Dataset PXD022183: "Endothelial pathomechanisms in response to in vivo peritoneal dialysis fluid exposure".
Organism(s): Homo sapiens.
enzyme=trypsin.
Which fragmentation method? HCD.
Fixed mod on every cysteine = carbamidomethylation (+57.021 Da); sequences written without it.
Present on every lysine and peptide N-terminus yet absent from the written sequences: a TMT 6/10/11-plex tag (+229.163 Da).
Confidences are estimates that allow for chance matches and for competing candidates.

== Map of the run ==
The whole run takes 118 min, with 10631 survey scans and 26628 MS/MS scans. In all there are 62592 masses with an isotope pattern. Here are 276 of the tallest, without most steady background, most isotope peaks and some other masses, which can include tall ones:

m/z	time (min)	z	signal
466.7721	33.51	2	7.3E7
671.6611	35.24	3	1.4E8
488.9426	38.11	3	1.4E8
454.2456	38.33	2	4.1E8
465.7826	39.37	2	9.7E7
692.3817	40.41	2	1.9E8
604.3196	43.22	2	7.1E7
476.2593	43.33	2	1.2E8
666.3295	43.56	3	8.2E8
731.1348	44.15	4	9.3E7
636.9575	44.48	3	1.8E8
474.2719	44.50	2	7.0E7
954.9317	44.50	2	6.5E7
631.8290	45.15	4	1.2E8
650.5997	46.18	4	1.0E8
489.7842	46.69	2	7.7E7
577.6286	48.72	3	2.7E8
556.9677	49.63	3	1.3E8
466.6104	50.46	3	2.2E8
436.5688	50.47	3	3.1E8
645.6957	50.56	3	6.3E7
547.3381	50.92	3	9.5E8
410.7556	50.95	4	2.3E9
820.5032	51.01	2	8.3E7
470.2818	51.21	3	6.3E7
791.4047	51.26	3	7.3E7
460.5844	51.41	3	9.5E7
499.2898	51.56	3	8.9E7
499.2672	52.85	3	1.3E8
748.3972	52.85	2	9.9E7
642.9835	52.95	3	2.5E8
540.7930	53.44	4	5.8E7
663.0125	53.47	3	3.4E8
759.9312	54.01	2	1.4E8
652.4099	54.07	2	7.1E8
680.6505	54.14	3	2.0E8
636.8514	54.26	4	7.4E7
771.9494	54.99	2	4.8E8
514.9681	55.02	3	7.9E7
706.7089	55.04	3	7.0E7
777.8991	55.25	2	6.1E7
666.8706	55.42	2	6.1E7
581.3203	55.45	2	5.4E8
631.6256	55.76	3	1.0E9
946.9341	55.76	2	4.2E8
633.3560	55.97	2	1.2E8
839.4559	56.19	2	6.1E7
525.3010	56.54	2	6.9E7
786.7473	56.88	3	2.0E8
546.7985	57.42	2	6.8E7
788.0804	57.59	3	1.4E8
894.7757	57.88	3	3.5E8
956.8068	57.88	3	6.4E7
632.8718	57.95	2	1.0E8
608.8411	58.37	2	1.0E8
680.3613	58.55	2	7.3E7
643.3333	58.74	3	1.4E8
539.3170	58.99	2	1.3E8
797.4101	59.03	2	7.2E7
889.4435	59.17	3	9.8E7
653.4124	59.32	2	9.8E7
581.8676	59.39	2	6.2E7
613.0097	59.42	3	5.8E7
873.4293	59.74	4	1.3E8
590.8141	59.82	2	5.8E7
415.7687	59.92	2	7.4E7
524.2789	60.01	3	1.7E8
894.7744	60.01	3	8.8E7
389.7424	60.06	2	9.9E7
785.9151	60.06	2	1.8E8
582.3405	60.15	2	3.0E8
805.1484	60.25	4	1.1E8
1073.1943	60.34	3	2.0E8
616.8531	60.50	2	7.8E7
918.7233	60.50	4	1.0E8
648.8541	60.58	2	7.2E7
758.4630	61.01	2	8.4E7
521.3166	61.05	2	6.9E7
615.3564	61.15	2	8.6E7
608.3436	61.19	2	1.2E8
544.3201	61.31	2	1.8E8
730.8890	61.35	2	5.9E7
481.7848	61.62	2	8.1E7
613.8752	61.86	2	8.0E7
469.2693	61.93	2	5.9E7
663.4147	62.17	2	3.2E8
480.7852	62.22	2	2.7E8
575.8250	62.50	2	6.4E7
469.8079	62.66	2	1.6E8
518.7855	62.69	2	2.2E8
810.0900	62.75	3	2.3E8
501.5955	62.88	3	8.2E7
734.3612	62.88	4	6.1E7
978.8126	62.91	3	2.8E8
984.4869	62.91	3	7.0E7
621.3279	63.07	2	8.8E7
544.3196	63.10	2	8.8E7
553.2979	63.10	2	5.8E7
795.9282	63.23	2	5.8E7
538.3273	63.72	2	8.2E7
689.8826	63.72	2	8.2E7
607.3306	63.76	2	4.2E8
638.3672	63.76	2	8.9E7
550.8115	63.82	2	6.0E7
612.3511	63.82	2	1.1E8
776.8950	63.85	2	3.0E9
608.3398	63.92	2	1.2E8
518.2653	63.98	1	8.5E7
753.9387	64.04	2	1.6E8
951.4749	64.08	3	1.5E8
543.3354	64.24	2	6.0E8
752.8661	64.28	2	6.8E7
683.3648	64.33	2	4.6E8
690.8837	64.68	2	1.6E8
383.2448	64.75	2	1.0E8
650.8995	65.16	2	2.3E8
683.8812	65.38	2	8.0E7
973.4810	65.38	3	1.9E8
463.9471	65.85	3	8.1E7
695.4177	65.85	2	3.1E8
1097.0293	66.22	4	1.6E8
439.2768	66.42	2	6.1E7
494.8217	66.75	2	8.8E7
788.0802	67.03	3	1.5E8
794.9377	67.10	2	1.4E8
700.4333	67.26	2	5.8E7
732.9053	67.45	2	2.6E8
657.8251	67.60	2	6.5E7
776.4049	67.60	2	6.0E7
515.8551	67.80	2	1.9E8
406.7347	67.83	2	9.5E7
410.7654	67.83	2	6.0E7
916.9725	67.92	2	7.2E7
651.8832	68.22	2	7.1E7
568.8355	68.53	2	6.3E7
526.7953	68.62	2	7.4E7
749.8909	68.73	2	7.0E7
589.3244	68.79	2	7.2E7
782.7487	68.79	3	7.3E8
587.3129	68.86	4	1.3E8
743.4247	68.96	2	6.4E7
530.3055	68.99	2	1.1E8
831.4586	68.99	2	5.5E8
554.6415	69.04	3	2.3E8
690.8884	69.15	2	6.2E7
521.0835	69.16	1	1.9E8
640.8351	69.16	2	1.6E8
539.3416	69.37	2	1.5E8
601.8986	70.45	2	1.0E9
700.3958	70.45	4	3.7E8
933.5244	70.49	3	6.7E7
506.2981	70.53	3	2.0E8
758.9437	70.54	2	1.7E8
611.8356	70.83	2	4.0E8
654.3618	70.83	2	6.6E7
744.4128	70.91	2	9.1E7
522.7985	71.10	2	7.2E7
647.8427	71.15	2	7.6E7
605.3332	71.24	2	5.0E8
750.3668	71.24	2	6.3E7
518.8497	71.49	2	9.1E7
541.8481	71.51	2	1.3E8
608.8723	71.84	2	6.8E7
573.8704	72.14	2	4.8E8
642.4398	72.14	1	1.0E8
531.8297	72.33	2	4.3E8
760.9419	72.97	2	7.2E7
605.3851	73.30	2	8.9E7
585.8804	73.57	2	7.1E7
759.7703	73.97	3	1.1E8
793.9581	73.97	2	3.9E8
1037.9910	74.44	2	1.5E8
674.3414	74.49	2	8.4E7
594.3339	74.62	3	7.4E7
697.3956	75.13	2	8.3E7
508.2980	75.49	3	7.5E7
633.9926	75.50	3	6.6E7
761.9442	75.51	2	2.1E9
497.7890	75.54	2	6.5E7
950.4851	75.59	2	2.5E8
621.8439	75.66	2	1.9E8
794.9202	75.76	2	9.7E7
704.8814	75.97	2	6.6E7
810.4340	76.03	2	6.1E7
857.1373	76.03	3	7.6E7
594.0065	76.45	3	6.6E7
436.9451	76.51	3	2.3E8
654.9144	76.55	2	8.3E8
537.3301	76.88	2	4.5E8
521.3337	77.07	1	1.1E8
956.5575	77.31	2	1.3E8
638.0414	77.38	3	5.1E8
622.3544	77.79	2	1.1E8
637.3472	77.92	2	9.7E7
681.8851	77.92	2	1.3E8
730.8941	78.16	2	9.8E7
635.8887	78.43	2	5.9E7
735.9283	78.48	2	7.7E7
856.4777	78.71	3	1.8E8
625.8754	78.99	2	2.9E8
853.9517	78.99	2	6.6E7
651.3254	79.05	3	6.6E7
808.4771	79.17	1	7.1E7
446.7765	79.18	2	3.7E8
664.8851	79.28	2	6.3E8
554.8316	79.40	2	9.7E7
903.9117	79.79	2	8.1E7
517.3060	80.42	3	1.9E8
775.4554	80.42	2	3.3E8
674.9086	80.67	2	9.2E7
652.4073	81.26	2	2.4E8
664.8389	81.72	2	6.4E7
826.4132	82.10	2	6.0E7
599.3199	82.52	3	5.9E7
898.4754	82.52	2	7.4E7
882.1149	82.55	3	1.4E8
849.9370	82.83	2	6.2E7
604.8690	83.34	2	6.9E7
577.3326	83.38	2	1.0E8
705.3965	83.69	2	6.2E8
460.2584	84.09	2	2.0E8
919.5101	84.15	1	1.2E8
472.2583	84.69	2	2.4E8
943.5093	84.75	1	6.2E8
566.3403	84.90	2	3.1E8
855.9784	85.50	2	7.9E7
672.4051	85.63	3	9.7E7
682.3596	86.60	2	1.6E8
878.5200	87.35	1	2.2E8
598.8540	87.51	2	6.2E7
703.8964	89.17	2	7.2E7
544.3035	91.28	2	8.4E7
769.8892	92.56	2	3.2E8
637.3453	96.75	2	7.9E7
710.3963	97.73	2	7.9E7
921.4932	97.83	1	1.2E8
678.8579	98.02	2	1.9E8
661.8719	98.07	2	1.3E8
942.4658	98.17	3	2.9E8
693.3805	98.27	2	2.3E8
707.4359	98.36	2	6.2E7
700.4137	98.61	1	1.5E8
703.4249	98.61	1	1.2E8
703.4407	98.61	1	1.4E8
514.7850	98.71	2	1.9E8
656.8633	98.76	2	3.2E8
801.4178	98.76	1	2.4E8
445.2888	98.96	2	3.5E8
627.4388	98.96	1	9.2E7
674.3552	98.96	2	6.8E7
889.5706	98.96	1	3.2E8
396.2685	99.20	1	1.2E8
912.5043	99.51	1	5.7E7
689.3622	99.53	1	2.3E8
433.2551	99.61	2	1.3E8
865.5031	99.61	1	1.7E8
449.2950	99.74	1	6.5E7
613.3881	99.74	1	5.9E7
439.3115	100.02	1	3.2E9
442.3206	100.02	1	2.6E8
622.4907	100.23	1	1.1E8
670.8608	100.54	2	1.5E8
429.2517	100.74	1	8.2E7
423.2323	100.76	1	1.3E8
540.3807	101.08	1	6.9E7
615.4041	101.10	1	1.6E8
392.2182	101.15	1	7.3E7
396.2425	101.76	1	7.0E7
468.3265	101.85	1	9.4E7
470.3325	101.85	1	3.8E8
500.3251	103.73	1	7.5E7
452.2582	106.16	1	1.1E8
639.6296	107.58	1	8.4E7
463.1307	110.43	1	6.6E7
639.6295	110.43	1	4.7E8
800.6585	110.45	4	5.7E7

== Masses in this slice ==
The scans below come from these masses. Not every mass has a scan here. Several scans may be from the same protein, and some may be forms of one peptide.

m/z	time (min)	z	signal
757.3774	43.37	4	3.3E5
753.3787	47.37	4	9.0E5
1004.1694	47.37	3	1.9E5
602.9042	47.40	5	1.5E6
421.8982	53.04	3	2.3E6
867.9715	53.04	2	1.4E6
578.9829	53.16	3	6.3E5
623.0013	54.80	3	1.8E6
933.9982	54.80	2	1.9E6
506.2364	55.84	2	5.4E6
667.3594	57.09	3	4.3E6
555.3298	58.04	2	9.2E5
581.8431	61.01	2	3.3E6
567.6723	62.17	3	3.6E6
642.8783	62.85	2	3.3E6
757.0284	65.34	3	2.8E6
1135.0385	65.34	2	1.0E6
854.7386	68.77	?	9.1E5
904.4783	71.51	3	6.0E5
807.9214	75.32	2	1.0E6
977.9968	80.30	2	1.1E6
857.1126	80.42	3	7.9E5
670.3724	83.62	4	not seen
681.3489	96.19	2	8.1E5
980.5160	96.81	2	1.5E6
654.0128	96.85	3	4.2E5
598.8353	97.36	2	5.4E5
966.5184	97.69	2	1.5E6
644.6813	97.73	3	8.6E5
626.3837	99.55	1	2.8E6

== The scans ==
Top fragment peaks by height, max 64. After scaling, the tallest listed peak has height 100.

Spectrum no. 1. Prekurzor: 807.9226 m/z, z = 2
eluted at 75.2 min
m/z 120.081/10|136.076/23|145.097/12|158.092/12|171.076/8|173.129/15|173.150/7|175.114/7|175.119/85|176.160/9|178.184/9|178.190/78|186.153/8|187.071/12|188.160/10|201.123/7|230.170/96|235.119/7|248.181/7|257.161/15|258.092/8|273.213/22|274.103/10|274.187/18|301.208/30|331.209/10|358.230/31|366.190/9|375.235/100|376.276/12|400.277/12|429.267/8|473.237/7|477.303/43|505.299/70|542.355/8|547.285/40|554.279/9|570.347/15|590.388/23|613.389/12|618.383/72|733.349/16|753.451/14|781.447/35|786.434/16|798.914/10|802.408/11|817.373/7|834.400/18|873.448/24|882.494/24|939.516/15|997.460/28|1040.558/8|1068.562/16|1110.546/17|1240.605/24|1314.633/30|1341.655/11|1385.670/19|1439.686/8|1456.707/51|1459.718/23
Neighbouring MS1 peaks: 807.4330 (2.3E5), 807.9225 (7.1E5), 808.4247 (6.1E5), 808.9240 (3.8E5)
Ions assigned: 120.081 [Imm-F], 136.076 [Imm-Y], 158.092 [y1-17], 173.129 [TV-28 internal], 175.119 [y1], 187.071 [GE internal], 201.123 [TV internal], 230.170 [intact tag], 257.161 [y2-17], 273.213 [a1], 274.103 [GDT internal], 274.187 [y2], 301.208 [b1], 358.230 [b2], 375.235 [y3], 473.237 [y4-17], 477.303 [a3], 505.299 [b3], 547.285 [y5], 590.388 [a4], 618.383 [b4], 733.349 [y7], 753.451 [a5], 781.447 [b5], 798.914 [precursor-18^2], 817.373 [y8-17], 834.400 [y8], 882.494 [b6], 939.516 [b7], 997.460 [y9], 1040.558 [a8], 1068.562 [b8], 1110.546 [y10], 1240.605 [b10], 1314.633 [y12], 1341.655 [b11]
Top candidate: AGFLYTGEGDTVR - confident

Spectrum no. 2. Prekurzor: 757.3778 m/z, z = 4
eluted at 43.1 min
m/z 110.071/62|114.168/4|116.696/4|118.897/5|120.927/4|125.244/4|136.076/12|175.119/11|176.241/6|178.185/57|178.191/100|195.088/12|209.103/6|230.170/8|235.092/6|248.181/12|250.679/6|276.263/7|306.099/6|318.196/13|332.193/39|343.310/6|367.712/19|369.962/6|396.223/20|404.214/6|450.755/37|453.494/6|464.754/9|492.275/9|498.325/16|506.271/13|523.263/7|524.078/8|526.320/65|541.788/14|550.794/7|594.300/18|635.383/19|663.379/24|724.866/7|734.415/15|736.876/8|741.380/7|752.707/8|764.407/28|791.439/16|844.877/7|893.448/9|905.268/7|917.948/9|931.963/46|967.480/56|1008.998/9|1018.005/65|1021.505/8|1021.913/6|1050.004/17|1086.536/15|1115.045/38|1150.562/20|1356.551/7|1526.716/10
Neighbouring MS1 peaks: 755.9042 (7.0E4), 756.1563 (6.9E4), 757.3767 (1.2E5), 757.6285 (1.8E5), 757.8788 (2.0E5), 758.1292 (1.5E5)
Ions assigned: 110.071 [Imm-H], 136.076 [Imm-Y], 175.119 [y1], 230.170 [intact tag], 332.193 [b5^2], 367.712 [b6^2], 396.223 [b7^2], 464.754 [b8^2], 498.325 [a4], 506.271 [b9-18^2], 523.263 [y4], 526.320 [b4], 541.788 [b10-18^2], 550.794 [b10^2], 594.300 [y5], 635.383 [a5], 663.379 [b5], 734.415 [b6], 741.380 [precursor-64^4], 764.407 [y7], 791.439 [b7], 893.448 [y8], 1018.005 [y19-64^2], 1021.505 [y9], 1050.004 [y19^2], 1526.716 [y14]
Top candidate: AGPAHAGHTAPM[+15.9949]RPSYSAQEGLAGYQR - confident

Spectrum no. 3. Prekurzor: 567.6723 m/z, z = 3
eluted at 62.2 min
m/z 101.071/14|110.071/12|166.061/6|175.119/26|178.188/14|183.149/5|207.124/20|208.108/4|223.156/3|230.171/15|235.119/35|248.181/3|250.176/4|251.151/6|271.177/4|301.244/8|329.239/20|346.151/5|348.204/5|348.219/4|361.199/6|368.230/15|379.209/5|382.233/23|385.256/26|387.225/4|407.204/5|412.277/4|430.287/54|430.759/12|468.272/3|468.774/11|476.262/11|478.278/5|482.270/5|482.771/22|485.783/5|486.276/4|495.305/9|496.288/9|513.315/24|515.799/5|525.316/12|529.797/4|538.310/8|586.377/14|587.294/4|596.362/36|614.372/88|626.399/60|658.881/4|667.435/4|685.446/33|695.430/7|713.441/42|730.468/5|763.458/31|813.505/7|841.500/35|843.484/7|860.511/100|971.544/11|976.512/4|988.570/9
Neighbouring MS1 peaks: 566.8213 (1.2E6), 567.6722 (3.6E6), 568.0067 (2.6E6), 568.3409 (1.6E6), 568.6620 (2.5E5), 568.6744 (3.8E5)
Ions assigned: 101.071 [Imm-Q], 110.071 [Imm-H], 175.119 [y1], 207.124 [PH-28 internal], 223.156 [HL-28 internal], 230.171 [intact tag], 235.119 [PH internal], 251.151 [HL internal], 271.177 [y2-17], 301.244 [a1], 329.239 [b1], 348.204 [PHL internal], 368.230 [y3-17], 379.209 [HLQ internal], 382.233 [y6^2], 385.256 [y3], 412.277 [b2-18], 430.287 [b2], 430.759 [y7^2], 476.262 [QPHL internal], 486.276 [y8-17^2], 495.305 [y4-18], 496.288 [y4-17], 513.315 [y4], 529.797 [b8-17^2], 538.310 [b8^2], 586.377 [a4], 596.362 [b4-18], 614.372 [b4], 626.399 [y5], 658.881 [b10^2], 685.446 [a5], 695.430 [b5-18], 713.441 [b5], 763.458 [y6], 813.505 [a6], 841.500 [b6], 843.484 [y7-17], 860.511 [y7], 971.544 [y8-17], 988.570 [y8]
Top candidate: VTPSVQPHLQPIR - confident

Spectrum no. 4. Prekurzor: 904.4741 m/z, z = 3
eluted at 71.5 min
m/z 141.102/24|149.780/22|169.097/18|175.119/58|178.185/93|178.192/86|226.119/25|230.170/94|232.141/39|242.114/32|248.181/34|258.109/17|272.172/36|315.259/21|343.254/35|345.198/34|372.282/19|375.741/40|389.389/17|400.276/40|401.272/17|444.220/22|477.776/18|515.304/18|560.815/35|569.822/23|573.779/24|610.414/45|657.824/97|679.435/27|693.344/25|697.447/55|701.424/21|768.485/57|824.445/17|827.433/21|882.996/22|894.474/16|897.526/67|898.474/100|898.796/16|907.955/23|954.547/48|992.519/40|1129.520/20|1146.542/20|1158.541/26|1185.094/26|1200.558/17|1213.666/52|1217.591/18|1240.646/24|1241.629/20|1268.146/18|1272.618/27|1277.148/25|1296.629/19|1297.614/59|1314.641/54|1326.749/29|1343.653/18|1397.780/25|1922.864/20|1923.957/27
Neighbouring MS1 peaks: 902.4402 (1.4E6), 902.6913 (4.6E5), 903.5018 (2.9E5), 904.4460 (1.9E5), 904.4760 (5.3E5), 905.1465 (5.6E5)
Ions assigned: 141.102 [AP-28 internal], 169.097 [AP internal], 175.119 [y1], 226.119 [PAG internal], 230.170 [intact tag], 258.109 [AEG internal], 272.172 [y2], 315.259 [a1], 343.254 [b1], 372.282 [a2], 400.276 [b2], 515.304 [y4], 573.779 [y10^2], 610.414 [b4], 657.824 [y12^2], 679.435 [b5-18], 693.344 [y13^2], 697.447 [b5], 768.485 [b6], 897.526 [b7], 898.474 [precursor-18^3], 898.796 [precursor-17^3], 907.955 [y18^2], 954.547 [b8], 1129.520 [y10-17], 1146.542 [y10], 1185.094 [y24^2], 1200.558 [y11-17], 1213.666 [b11], 1217.591 [y11], 1296.629 [y12-18], 1297.614 [y12-17], 1314.641 [y12], 1326.749 [b12], 1397.780 [b13]
Top candidate: LGPLSAEGTTGLAPAGQTSEESRPR - confident

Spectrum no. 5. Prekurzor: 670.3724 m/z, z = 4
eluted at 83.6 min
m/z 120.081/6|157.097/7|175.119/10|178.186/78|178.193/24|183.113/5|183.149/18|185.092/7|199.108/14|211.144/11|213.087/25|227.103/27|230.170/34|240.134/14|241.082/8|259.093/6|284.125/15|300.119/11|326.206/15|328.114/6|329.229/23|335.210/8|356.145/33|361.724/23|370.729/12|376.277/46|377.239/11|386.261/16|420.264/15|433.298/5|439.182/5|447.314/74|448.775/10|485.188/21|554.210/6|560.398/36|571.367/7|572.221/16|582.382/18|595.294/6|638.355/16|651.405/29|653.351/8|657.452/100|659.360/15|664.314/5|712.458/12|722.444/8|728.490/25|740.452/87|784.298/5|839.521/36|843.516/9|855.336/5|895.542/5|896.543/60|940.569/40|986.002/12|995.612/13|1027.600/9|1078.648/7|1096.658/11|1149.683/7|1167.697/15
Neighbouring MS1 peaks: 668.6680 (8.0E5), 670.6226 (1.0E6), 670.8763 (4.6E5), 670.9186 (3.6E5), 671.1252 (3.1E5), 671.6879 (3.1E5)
Ions assigned: 157.097 [VG internal], 183.149 [PL-28 internal], 185.092 [SP internal], 199.108 [PE-28 internal], 211.144 [PL internal], 213.087 [PD internal], 227.103 [PE internal], 230.170 [intact tag], 241.082 [EE-18 internal], 259.093 [EE internal], 284.125 [PDA internal], 300.119 [SPD internal], 329.229 [y4^2], 356.145 [PEE internal], 376.277 [y1], 386.261 [b2], 447.314 [y2], 485.188 [PEEE internal], 560.398 [y3], 572.221 [PEEES internal], 582.382 [b4], 651.405 [b5-18], 657.452 [y4], 712.458 [a6], 722.444 [b6-18], 728.490 [y5], 740.452 [b6], 839.521 [b7], 843.516 [y6], 896.543 [b8], 940.569 [y7], 995.612 [b9], 1027.600 [y8], 1078.648 [b10-18], 1096.658 [b10], 1149.683 [b11-18], 1167.697 [b11]
Top candidate: VGPVSAVGVTAPEEESPDAPLAK - confident

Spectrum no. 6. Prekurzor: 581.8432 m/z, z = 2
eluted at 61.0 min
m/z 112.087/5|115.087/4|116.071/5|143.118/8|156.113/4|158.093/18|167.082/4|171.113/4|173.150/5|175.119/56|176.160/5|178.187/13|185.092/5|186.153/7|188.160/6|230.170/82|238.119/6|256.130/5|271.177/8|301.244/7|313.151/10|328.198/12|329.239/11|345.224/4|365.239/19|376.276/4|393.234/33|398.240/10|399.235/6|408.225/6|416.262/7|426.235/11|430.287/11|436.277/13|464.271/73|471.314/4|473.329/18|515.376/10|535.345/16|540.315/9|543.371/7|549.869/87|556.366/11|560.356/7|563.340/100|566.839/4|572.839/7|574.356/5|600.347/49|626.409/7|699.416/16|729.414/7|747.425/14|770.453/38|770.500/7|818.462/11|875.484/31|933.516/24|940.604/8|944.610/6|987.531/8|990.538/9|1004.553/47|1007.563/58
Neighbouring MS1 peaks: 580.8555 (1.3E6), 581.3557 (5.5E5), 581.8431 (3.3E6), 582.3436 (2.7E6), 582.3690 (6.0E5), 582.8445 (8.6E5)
Ions assigned: 112.087 [Imm-R-17], 143.118 [AV-28 internal], 158.093 [y1-17], 167.082 [PS-18 internal], 171.113 [AV internal], 175.119 [y1], 185.092 [PS internal], 230.170 [intact tag], 238.119 [PSA-18 internal], 256.130 [PSA internal], 271.177 [y2-17], 313.151 [PSAG internal], 328.198 [y3-17], 345.224 [y3], 365.239 [a1], 393.234 [b1], 399.235 [y4-17], 416.262 [y4], 426.235 [PSAGL internal], 436.277 [a2], 464.271 [b2], 535.345 [a3], 563.340 [b3], 572.839 [precursor-18^2], 600.347 [y6], 699.416 [y7], 729.414 [b5-18], 747.425 [b5], 770.453 [y8], 818.462 [b6], 875.484 [b7]
Top candidate: YAVPSAGLR - confident

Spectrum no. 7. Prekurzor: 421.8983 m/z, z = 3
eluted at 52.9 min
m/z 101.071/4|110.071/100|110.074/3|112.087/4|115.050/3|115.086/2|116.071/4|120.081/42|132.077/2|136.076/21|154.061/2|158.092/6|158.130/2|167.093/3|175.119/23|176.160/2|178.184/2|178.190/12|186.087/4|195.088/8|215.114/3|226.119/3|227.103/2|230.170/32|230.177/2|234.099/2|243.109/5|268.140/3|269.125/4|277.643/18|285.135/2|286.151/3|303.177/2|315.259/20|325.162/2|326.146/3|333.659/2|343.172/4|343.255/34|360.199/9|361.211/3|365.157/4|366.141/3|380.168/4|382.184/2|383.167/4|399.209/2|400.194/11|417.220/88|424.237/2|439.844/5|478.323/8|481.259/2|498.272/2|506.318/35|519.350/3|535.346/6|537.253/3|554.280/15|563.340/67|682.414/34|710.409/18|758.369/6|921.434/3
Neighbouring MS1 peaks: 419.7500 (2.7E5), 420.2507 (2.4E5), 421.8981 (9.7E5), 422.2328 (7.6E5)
Ions assigned: 101.071 [Imm-Q], 110.071 [Imm-H], 112.087 [Imm-R-17], 115.050 [GG internal], 120.081 [Imm-F], 136.076 [Imm-Y], 158.092 [y1-17], 167.093 [HG-28 internal], 175.119 [y1], 186.087 [GQ internal], 195.088 [HG internal], 230.170 [intact tag], 243.109 [GGQ internal], 277.643 [y5^2], 285.135 [FH internal], 286.151 [y2-17], 303.177 [y2], 315.259 [a1], 343.172 [y3-17], 343.255 [b1], 360.199 [y3], 380.168 [HGGQ internal], 399.209 [y4-18], 400.194 [y4-17], 417.220 [y4], 424.237 [b5^2], 478.323 [a2], 481.259 [b7^2], 506.318 [b2], 535.346 [a3], 537.253 [y5-17], 554.280 [y5], 563.340 [b3], 682.414 [a4], 710.409 [b4], 758.369 [y7], 921.434 [y8]
Top candidate: LYGFHGGQR - confident

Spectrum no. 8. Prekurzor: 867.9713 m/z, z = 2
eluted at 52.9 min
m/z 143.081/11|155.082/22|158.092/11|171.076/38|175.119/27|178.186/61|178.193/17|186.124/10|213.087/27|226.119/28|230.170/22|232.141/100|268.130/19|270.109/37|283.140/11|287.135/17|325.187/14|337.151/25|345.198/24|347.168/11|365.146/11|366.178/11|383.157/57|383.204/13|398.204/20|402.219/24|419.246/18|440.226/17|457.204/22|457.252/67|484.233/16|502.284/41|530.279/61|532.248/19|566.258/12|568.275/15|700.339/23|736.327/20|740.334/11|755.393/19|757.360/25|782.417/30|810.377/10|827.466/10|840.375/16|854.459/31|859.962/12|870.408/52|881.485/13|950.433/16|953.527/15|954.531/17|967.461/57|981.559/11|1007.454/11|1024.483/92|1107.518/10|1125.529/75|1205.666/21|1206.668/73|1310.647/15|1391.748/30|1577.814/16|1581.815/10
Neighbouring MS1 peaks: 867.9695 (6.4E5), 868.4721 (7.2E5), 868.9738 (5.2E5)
Ions assigned: 158.092 [y1-17], 175.119 [y1], 230.170 [intact tag], 283.140 [GQP internal], 325.187 [PQV internal], 345.198 [b1], 383.204 [y3-17], 402.219 [b2], 440.226 [y4-17], 457.252 [y4], 502.284 [a3], 530.279 [b3], 755.393 [b5], 782.417 [y7], 854.459 [b6], 881.485 [y8], 953.527 [b7], 954.531 [b7 isotope], 1205.666 [y11]
Top candidate: DGQPQVVPVEGPQR - confident

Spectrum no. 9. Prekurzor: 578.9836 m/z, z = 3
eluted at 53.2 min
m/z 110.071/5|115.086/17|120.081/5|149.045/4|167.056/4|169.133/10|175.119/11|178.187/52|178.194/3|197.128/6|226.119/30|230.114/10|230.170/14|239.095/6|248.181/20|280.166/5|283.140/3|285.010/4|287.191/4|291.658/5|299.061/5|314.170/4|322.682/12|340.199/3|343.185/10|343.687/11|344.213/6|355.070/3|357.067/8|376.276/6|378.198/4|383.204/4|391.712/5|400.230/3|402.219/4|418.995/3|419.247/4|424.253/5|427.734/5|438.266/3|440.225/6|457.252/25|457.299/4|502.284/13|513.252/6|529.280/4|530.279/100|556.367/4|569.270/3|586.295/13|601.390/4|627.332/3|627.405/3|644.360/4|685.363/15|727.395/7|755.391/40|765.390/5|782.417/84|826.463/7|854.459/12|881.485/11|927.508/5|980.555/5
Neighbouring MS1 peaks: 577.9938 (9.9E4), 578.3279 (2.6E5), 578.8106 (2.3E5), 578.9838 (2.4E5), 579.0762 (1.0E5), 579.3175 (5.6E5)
Same neutral mass as scan 8, in a different charge state and at about the same time. Shared peaks include scan 8's b2, b3, b5, b6, y1, y4, y7 and y8.
Ions assigned: 169.133 [VP-28 internal], 175.119 [y1], 197.128 [VP internal], 226.119 [QP internal], 230.170 [intact tag], 283.140 [GQP internal], 343.185 [y6^2], 383.204 [y3-17], 391.712 [y7^2], 400.230 [y3], 402.219 [b2], 424.253 [PQVV internal], 440.225 [y4-17], 457.252 [y4], 502.284 [a3], 513.252 [b3-17], 530.279 [b3], 569.270 [y5-17], 586.295 [y5], 627.332 [b4], 685.363 [y6], 727.395 [a5], 755.391 [b5], 765.390 [y7-17], 782.417 [y7], 826.463 [a6], 854.459 [b6], 881.485 [y8], 980.555 [y9]
Top candidate: DGQPQVVPVEGPQR - confident

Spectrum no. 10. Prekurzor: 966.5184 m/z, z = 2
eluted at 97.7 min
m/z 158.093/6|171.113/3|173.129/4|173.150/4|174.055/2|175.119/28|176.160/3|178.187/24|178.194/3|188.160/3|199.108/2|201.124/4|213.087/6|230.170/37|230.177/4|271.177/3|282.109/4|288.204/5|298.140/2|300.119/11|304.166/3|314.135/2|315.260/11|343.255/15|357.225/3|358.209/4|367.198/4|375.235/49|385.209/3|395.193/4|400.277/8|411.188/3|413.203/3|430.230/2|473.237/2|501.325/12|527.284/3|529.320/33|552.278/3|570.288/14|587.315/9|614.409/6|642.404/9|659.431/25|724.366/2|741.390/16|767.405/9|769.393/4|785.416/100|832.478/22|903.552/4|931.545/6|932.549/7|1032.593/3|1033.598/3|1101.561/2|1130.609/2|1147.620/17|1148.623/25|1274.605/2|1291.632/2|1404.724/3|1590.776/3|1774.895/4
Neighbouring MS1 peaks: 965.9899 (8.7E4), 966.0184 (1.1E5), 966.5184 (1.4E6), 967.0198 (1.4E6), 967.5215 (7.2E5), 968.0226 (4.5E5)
Ions assigned: 158.093 [y1-17], 171.113 [PT-28 internal], 173.129 [VT-28 internal], 175.119 [y1], 199.108 [PT internal], 201.124 [VT internal], 213.087 [DP internal], 230.170 [intact tag], 271.177 [y2-17], 282.109 [PDS-18 internal], 288.204 [y2], 300.119 [PDS internal], 304.166 [LW[+3.9949] internal], 314.135 [TDP internal], 315.260 [a1], 343.255 [b1], 357.225 [y3-18], 358.209 [y3-17], 375.235 [y3], 400.277 [b2], 411.188 [DPTP internal], 413.203 [VTDP internal], 473.237 [y4-17], 501.325 [a3], 529.320 [b3], 570.288 [y5-17], 587.315 [y5], 614.409 [a4], 642.404 [b4], 767.405 [y7-18], 785.416 [y7], 832.478 [b5], 903.552 [a6], 931.545 [b6], 932.549 [b6 isotope], 1032.593 [b7], 1033.598 [b7 isotope], 1147.620 [b8]
Top candidate: LGELW[+3.9949]VTDPTPDSLR - fairly confident

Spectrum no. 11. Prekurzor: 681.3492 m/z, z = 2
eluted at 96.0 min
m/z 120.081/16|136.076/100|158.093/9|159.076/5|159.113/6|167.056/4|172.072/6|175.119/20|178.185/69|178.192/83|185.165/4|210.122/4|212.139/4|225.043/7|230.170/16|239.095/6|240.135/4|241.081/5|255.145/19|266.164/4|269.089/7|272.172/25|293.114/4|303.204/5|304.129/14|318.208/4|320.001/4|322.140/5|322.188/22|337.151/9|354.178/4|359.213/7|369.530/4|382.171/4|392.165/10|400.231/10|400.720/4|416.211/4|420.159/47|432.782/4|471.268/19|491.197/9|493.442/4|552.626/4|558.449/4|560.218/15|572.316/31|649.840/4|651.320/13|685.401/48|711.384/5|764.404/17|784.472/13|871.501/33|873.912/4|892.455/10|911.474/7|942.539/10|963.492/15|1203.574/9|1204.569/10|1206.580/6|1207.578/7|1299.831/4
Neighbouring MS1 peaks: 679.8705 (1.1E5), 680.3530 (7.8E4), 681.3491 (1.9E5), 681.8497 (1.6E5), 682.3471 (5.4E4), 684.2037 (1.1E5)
Ions assigned: 120.081 [Imm-F], 136.076 [Imm-Y], 158.093 [y1-17], 175.119 [y1], 230.170 [intact tag], 322.188 [y2], 359.213 [b1], 651.320 [b3], 711.384 [y5], 764.404 [b4], 911.474 [b5]
Top candidate: EYELFEFR - leaning

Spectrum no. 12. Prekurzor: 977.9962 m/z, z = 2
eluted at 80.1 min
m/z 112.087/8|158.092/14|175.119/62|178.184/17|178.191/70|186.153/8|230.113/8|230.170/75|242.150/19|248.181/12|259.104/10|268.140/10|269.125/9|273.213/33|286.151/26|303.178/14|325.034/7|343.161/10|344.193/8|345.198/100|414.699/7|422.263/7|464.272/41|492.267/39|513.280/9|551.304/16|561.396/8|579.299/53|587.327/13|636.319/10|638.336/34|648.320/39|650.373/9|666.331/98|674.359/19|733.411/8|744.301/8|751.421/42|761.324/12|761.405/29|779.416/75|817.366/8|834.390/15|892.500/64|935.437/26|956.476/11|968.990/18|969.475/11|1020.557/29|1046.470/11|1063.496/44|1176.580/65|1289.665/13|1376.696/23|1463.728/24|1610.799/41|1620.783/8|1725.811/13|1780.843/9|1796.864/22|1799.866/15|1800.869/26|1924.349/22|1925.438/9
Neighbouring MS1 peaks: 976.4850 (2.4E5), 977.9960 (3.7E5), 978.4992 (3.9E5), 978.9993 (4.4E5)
Ions assigned: 112.087 [Imm-R-17], 158.092 [y1-17], 175.119 [y1], 230.113 [QT internal], 230.170 [intact tag], 242.150 [IQ internal], 259.104 [SGN internal], 286.151 [y2-17], 303.178 [y2], 345.198 [b1], 464.272 [a2], 492.267 [b2], 513.280 [y4-17], 551.304 [a3], 579.299 [b3], 587.327 [y5], 638.336 [a4], 648.320 [b4-18], 666.331 [b4], 674.359 [y6], 751.421 [a5], 761.405 [b5-18], 779.416 [b5], 817.366 [y7-17], 834.390 [y7], 892.500 [b6], 935.437 [y8], 968.990 [precursor-18^2], 969.475 [precursor-17^2], 1020.557 [b7], 1046.470 [y9-17], 1063.496 [y9], 1176.580 [y10], 1289.665 [y11], 1376.696 [y12], 1463.728 [y13], 1610.799 [y14]
Top candidate: DFSSIIQTCSGNIQR - confident

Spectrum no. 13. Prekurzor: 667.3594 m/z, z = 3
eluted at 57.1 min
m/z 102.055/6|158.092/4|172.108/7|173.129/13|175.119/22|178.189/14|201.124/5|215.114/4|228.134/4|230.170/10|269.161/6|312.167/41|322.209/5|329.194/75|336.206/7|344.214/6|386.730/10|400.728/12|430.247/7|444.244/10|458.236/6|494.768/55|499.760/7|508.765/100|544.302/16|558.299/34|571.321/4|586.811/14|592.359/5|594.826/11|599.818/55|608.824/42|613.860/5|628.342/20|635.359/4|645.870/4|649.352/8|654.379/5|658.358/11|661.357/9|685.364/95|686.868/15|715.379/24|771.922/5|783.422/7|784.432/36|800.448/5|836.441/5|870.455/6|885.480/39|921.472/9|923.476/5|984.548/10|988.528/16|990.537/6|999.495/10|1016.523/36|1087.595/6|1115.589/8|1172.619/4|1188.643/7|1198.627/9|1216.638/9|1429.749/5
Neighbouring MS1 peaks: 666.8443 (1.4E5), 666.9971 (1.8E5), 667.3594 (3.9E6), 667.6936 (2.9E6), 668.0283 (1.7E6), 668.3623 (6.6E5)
Ions assigned: 102.055 [Imm-E], 158.092 [y1-17], 173.129 [VT-28 internal], 175.119 [y1], 201.124 [VT internal], 215.114 [y2-17], 228.134 [GGL internal], 230.170 [intact tag], 312.167 [y3-17], 329.194 [y3], 336.206 [b4^2], 400.728 [b5^2], 444.244 [b6^2], 458.236 [y4], 499.760 [b7-18^2], 508.765 [b7^2], 558.299 [b8^2], 571.321 [y5], 599.818 [b9-18^2], 608.824 [b9^2], 628.342 [y6], 649.352 [b10-18^2], 654.379 [b4-17], 658.358 [b10^2], 661.357 [precursor-18^3], 685.364 [y7], 686.868 [b11^2], 715.379 [b12^2], 771.922 [b13^2], 783.422 [b5-17], 784.432 [y8], 800.448 [b5], 836.441 [b14^2], 870.455 [b6-17], 885.480 [y9], 984.548 [y10], 988.528 [a7], 999.495 [b7-17], 1016.523 [b7], 1087.595 [a8], 1115.589 [b8], 1188.643 [a9], 1198.627 [b9-18], 1216.638 [b9], 1429.749 [b12]
Top candidate: VRGEESEVTVGGLEPGR - confident

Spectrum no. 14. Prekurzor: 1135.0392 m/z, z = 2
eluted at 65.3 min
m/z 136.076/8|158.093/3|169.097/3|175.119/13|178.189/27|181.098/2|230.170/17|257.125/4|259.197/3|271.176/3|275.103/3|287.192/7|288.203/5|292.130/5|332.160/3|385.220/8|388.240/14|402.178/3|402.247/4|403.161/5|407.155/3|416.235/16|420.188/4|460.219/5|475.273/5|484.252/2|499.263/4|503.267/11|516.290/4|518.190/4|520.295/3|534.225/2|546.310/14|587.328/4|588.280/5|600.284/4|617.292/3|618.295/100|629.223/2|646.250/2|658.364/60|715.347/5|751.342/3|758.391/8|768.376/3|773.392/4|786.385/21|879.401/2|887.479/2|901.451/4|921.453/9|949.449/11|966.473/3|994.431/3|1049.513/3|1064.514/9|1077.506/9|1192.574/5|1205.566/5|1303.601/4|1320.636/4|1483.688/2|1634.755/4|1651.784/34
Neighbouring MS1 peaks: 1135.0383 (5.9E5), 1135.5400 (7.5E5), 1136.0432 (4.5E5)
Ions assigned: 136.076 [Imm-Y], 158.093 [y1-17], 169.097 [PA internal], 175.119 [y1], 230.170 [intact tag], 257.125 [QQ internal], 259.197 [a1], 271.176 [y2-17], 287.192 [b1], 288.203 [y2], 292.130 [YQ internal], 332.160 [PAY internal], 385.220 [y3-17], 388.240 [a2], 402.247 [y3], 407.155 [YQD internal], 416.235 [b2], 420.188 [YQQ internal], 460.219 [PAYQ internal], 475.273 [a3], 499.263 [y4-17], 503.267 [b3], 516.290 [y4], 587.328 [y5], 588.280 [y10-17^2], 600.284 [b4-18], 618.295 [b4], 658.364 [y6], 715.347 [b5], 751.342 [PAYQQY internal], 758.391 [a6], 768.376 [b6-18], 773.392 [y7], 786.385 [b6], 901.451 [y8], 921.453 [a7], 949.449 [b7], 1049.513 [a8], 1064.514 [y9], 1077.506 [b8], 1192.574 [y10], 1205.566 [b9], 1303.601 [y11-17], 1320.636 [y11], 1483.688 [y12], 1634.755 [y14-17], 1651.784 [y14]
Top candidate: GESDPAYQQYQDAANNLR - confident

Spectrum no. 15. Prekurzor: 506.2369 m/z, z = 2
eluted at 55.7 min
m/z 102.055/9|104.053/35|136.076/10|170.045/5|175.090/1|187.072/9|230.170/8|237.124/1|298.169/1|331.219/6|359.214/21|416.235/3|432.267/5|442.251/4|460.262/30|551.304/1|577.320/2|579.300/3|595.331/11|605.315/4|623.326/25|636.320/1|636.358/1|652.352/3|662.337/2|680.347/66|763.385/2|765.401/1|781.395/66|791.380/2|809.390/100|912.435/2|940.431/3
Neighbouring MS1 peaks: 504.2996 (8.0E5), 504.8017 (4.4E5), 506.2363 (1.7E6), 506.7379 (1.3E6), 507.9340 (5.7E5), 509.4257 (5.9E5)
Ions assigned: -
Top candidate: unassigned

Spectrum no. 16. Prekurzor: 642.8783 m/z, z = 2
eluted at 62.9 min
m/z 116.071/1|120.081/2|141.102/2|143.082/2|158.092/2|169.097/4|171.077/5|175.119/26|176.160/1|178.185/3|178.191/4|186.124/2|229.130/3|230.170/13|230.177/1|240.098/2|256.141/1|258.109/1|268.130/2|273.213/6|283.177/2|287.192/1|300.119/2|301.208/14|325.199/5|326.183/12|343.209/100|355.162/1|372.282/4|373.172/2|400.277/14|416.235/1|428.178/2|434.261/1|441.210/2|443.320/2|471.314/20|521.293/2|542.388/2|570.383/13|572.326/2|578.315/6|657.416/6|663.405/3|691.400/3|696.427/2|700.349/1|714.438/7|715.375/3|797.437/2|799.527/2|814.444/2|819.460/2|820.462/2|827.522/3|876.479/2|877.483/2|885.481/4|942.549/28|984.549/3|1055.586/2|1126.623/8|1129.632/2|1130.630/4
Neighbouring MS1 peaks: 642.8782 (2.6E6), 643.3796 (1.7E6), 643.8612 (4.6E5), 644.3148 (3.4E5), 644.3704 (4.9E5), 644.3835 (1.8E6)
Ions assigned: 141.102 [PA-28 internal], 158.092 [y1-17], 169.097 [PA internal], 175.119 [y1], 229.130 [y2-17], 230.170 [intact tag], 273.213 [a1], 301.208 [b1], 325.199 [y3-18], 326.183 [y3-17], 343.209 [y3], 372.282 [a2], 373.172 [SGLD internal], 400.277 [b2], 441.210 [y4-17], 443.320 [a3], 471.314 [b3], 542.388 [a4], 570.383 [b4], 657.416 [b5], 696.427 [b6-18], 714.438 [b6], 715.375 [y7], 799.527 [a7], 814.444 [y8], 827.522 [b7], 885.481 [y9], 942.549 [b8], 984.549 [y10]
Top candidate: AVAVSGLDPAR - confident

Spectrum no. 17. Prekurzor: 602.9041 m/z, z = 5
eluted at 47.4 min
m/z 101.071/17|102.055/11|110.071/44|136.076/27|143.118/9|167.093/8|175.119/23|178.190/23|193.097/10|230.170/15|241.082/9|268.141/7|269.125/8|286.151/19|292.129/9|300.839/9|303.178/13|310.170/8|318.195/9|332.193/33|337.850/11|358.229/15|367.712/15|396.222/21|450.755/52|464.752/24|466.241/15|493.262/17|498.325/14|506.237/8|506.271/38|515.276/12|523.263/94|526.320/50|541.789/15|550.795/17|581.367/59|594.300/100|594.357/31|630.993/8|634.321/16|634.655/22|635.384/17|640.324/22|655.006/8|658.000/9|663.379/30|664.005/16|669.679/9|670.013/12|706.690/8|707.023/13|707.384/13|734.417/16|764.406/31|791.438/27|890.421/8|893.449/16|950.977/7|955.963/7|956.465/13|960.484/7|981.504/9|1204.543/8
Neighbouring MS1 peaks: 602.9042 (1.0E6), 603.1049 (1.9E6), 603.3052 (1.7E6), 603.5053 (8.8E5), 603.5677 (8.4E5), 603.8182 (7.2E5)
Compared with scan 2, the neutral mass is about 16.00 Da lighter. Shared peaks include scan 2's b7^2, b8^2, b10^2, y1, y4, y5, y7 and y8.
Ions assigned: 101.071 [Imm-Q], 102.055 [Imm-E], 110.071 [Imm-H], 136.076 [Imm-Y], 175.119 [y1], 230.170 [intact tag], 286.151 [y2-17], 292.129 [YQ internal], 303.178 [y2], 310.170 [b8^3], 332.193 [b5^2], 358.229 [b2], 367.712 [b6^2], 396.222 [b7^2], 464.752 [b8^2], 466.241 [y3], 498.325 [a4], 506.237 [y4-17], 506.271 [b9-18^2], 515.276 [b9^2], 523.263 [y4], 526.320 [b4], 541.789 [b10-18^2], 550.795 [b10^2], 594.300 [y5], 635.384 [a5], 640.324 [b17^3], 663.379 [b5], 664.005 [b18^3], 706.690 [b19^3], 707.023 [b19^3 isotope], 707.384 [y6], 734.417 [b6], 764.406 [y7], 791.438 [b7], 893.449 [y8], 950.977 [b17-18^2], 955.963 [y17^2], 956.465 [y17^2 isotope]
Top candidate: AGPAHAGHTAPMRPSYSAQEGLAGYQR - confident

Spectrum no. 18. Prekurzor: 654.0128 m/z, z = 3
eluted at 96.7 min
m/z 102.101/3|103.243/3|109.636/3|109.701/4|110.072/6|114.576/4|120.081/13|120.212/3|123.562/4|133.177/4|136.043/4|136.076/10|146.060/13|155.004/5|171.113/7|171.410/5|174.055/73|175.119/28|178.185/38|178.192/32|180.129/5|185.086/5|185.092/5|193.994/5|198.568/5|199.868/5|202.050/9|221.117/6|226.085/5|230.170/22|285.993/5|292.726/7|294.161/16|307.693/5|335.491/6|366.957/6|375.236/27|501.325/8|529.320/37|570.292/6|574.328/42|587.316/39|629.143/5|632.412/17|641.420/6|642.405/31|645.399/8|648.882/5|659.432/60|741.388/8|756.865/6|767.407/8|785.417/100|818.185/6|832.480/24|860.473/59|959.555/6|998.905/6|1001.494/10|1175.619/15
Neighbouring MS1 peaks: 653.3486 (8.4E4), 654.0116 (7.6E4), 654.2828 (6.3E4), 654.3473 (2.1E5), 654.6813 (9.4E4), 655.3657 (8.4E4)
Against scan 10, this peptide measures about 27.99 Da heavier. Shared peaks include scan 10's b3, b4, y1, y3, y5 and y7. Moved by the same mass: scan 10's b5 to 860.473, b8 to 1175.619.
Ions assigned: 175.119 [y1], 230.170 [intact tag], 294.161 [y5^2], 375.236 [y3], 501.325 [a3], 529.320 [b3], 570.292 [y5-17], 587.316 [y5], 642.405 [b4], 767.407 [y7-18], 785.417 [y7], 832.480 [a5], 860.473 [b5], 1001.494 [y9], 1175.619 [b8]
Top candidate: LGELW[+31.9898]VTDPTPDSLR - fairly confident

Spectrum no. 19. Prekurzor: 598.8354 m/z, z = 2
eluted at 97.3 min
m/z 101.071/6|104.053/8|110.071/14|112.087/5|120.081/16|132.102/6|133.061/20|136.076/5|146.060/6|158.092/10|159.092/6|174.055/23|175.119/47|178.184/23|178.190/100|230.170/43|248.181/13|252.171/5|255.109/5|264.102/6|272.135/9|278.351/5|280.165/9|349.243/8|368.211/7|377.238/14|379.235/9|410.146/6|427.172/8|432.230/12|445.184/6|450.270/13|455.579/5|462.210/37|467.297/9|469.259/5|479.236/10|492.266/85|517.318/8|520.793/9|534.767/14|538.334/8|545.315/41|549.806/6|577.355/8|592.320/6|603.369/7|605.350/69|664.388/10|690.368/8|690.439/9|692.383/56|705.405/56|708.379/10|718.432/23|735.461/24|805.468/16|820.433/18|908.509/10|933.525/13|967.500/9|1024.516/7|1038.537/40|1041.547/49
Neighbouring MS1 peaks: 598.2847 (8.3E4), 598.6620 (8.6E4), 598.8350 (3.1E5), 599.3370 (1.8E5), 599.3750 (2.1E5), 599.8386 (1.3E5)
Ions assigned: 112.087 [Imm-R-17], 120.081 [Imm-F], 158.092 [y1-17], 159.092 [Imm-W], 175.119 [y1], 230.170 [intact tag], 272.135 [y2-17], 349.243 [a1], 377.238 [b1], 462.210 [y3-17], 479.236 [y3], 492.266 [b2], 577.355 [a3], 592.320 [y4], 605.350 [b3], 690.439 [a4], 705.405 [y5], 718.432 [b4], 820.433 [y6], 908.509 [b5]
Top candidate: FDLIW[+3.9949]NR - fairly confident

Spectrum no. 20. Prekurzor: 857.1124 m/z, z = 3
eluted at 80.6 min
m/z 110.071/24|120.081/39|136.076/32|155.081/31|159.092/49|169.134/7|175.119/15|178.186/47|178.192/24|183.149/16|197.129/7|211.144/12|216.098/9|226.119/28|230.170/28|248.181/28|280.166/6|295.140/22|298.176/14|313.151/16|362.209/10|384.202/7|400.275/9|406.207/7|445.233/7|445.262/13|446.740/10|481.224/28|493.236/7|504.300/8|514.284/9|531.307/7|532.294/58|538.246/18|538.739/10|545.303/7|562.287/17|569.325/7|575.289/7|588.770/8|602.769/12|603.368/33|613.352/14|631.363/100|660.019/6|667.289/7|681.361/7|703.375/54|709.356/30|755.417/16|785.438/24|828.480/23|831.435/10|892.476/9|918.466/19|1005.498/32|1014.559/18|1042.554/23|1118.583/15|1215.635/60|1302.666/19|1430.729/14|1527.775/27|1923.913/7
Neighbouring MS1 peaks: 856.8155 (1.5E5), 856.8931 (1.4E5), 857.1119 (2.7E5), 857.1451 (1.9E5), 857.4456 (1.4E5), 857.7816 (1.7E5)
Ions assigned: 155.081 [PG internal], 159.092 [Imm-W], 169.134 [VP-28 internal], 175.119 [y1], 183.149 [PL-28 internal], 197.129 [VP internal], 211.144 [PL internal], 216.098 [QS internal], 226.119 [QP internal], 230.170 [intact tag], 280.166 [SPL-18 internal], 295.140 [SQP-18 internal], 298.176 [SPL internal], 313.151 [SQP internal], 406.207 [y4], 445.262 [b2], 493.236 [y5], 504.300 [a3], 514.284 [b3-18], 532.294 [b3], 603.368 [a4], 613.352 [b4-18], 631.363 [b4], 703.375 [y7], 785.438 [b6], 831.435 [y8], 918.466 [y9], 1005.498 [y10], 1014.559 [a8], 1042.554 [b8], 1118.583 [y11], 1215.635 [y12], 1302.666 [y13], 1430.729 [y15], 1527.775 [y16]
Top candidate: SQSVPGAWPGASPLSSQPLSGSSR - confident

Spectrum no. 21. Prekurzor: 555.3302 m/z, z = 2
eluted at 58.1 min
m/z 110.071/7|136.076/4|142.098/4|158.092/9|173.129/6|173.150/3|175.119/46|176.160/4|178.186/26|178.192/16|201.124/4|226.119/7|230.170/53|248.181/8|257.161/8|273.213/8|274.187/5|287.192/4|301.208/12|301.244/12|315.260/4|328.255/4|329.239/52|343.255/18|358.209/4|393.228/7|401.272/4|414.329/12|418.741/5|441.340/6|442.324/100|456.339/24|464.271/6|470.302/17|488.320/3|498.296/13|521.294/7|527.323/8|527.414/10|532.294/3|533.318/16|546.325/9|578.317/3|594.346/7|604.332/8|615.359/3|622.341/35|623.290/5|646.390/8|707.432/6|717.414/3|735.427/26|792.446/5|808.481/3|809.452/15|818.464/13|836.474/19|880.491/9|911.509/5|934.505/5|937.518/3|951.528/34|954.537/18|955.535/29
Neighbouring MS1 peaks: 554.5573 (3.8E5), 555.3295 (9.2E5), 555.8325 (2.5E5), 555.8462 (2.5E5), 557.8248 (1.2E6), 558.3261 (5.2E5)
Ions assigned: 136.076 [Imm-Y], 158.092 [y1-17], 175.119 [y1], 230.170 [intact tag], 257.161 [y2-17], 273.213 [a1], 274.187 [y2], 301.208 [b1], 358.209 [y3-17], 464.271 [b2], 488.320 [y4], 521.294 [b3], 546.325 [precursor-18^2], 594.346 [a4], 604.332 [b4-18], 622.341 [b4], 646.390 [y6], 707.432 [a5], 717.414 [b5-18], 735.427 [b5], 808.481 [a6], 809.452 [y7], 818.464 [b6-18], 836.474 [b6]
Top candidate: AYGTLTVR - confident

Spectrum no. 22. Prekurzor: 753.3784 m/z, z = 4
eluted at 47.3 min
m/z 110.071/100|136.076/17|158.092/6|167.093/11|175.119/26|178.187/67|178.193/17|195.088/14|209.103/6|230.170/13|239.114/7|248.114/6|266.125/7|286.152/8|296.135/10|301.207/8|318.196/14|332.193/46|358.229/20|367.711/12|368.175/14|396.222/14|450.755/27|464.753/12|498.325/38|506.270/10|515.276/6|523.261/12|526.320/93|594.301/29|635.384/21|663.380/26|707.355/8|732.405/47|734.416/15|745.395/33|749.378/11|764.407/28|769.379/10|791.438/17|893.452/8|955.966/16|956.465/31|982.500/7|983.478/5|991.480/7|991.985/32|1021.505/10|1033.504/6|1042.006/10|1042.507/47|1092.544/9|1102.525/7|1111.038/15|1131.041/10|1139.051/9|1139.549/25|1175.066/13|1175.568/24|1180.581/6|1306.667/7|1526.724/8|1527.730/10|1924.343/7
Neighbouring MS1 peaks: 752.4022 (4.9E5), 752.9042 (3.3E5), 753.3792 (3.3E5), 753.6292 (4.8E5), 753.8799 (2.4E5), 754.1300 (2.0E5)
The same neutral mass as scan 17, in a different charge state and at about the same time. The peaks in common include that scan's b8^2, b9^2, y1, y4, y5, y7, y8 and y17^2.
Ions assigned: 110.071 [Imm-H], 136.076 [Imm-Y], 158.092 [y1-17], 167.093 [GH-28 internal], 175.119 [y1], 195.088 [GH internal], 209.103 [AH internal], 230.170 [intact tag], 239.114 [HT internal], 266.125 [HAG internal], 286.152 [y2-17], 296.135 [GHT internal], 301.207 [b1], 332.193 [b5^2], 358.229 [b2], 367.711 [b6^2], 396.222 [b7^2], 464.753 [b8^2], 498.325 [a4], 506.270 [b9-18^2], 515.276 [b9^2], 523.261 [y4], 526.320 [b4], 594.301 [y5], 635.384 [a5], 663.380 [b5], 734.416 [b6], 764.407 [y7], 791.438 [b7], 893.452 [y8], 955.966 [y17^2], 956.465 [y17^2 isotope], 991.480 [y18^2], 1021.505 [y9], 1042.006 [y19^2], 1092.544 [y10], 1139.051 [y21^2], 1526.724 [y14], 1527.730 [y14 isotope]
Top candidate: AGPAHAGHTAPMRPSYSAQEGLAGYQR - confident

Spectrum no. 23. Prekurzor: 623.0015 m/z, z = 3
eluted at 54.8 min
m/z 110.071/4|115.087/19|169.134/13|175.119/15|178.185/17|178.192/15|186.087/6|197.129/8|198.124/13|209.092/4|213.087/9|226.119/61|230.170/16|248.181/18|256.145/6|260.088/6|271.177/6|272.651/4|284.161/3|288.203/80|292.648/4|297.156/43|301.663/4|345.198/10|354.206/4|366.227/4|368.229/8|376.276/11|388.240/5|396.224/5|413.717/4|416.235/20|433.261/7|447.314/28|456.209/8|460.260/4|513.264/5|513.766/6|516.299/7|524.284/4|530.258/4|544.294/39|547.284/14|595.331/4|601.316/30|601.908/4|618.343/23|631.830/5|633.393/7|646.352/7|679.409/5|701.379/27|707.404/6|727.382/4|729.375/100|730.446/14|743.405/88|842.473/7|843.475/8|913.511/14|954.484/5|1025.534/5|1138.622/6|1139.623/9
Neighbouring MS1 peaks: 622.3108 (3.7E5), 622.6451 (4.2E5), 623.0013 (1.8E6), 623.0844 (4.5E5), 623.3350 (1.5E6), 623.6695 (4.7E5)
Ions assigned: 169.134 [VP-28 internal], 175.119 [y1], 186.087 [QG internal], 197.129 [VP internal], 198.124 [QP-28 internal], 226.119 [QP internal], 230.170 [intact tag], 260.088 [SGD internal], 271.177 [y2-17], 284.161 [PVS internal], 288.203 [y2], 297.156 [PQA internal], 345.198 [b1], 388.240 [a2], 396.224 [PQAV internal], 416.235 [b2], 456.209 [PVSGD internal], 516.299 [a3], 530.258 [y5-17], 544.294 [b3], 547.284 [y5], 601.316 [b4], 646.352 [y6], 701.379 [a5], 729.375 [b5], 743.405 [y7], 842.473 [y8], 843.475 [y8 isotope], 913.511 [y9], 954.484 [b7], 1138.622 [y11]
Top candidate: DAQGQPQAVPVSGDLR - confident

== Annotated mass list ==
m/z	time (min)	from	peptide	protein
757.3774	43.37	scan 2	AGPAHAGHTAPM[+15.9949]RPSYSAQEGLAGYQR	TNS1
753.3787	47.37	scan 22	AGPAHAGHTAPMRPSYSAQEGLAGYQR	TNS1
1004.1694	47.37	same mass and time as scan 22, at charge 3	AGPAHAGHTAPMRPSYSAQEGLAGYQR	TNS1
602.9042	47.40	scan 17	AGPAHAGHTAPMRPSYSAQEGLAGYQR	TNS1
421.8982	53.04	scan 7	LYGFHGGQR	TNXB
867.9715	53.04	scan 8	DGQPQVVPVEGPQR	TNXB
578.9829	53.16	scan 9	DGQPQVVPVEGPQR	TNXB
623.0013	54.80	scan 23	DAQGQPQAVPVSGDLR	TNXB
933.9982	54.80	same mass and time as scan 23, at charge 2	DAQGQPQAVPVSGDLR	TNXB
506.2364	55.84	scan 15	unlabelled	-
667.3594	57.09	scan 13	VRGEESEVTVGGLEPGR	TNXB
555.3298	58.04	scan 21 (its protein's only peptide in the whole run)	AYGTLTVR	PANK4 (rests on one peptide)
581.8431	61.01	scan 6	YAVPSAGLR	PRKDC
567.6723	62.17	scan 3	VTPSVQPHLQPIR	TNS1
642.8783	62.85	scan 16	AVAVSGLDPAR	TNXB
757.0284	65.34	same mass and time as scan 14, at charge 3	GESDPAYQQYQDAANNLR	PDIA4
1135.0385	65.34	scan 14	GESDPAYQQYQDAANNLR	PDIA4
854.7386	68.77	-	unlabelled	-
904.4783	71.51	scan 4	LGPLSAEGTTGLAPAGQTSEESRPR	TNXB (or a close relative)
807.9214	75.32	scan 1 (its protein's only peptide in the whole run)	AGFLYTGEGDTVR	XIAP (rests on one peptide)
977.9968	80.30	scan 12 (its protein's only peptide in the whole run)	DFSSIIQTCSGNIQR	STX12 (rests on one peptide)
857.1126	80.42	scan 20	SQSVPGAWPGASPLSSQPLSGSSR	TNS1
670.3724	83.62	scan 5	VGPVSAVGVTAPEEESPDAPLAK	TNXB
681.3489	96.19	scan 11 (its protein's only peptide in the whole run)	EYELFEFR (uncertain)	VPS45, if the peptide is right (rests on one peptide)
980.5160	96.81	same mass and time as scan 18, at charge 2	LGELW[+31.9898]VTDPTPDSLR	TNXB
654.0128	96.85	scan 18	LGELW[+31.9898]VTDPTPDSLR	TNXB
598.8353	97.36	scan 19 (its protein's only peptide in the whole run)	FDLIW[+3.9949]NR	ATPAF1 (rests on one peptide)
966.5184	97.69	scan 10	LGELW[+3.9949]VTDPTPDSLR	TNXB
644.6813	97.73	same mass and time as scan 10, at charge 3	LGELW[+3.9949]VTDPTPDSLR	TNXB
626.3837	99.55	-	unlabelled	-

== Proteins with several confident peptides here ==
- Scans 2, 3, 17, 20 and 22: 3 peptides of Tensin-1 (TNS1, Q9HBL0). These scans cover residues 112-124, 692-718 and 856-879 of its 1839 residues.
- Scans 4, 5, 7, 8, 9, 10, 13, 16, 18 and 23: 8 peptides of Tenascin-X (TNXB, P22105). These scans cover residues 1100-1113, 1677-1691, 2055-2063, 2172-2194, 2782-2798, 3298-3324 and 3633-3657 of its 4244 residues. 1 of the peptides could also come from a close relative.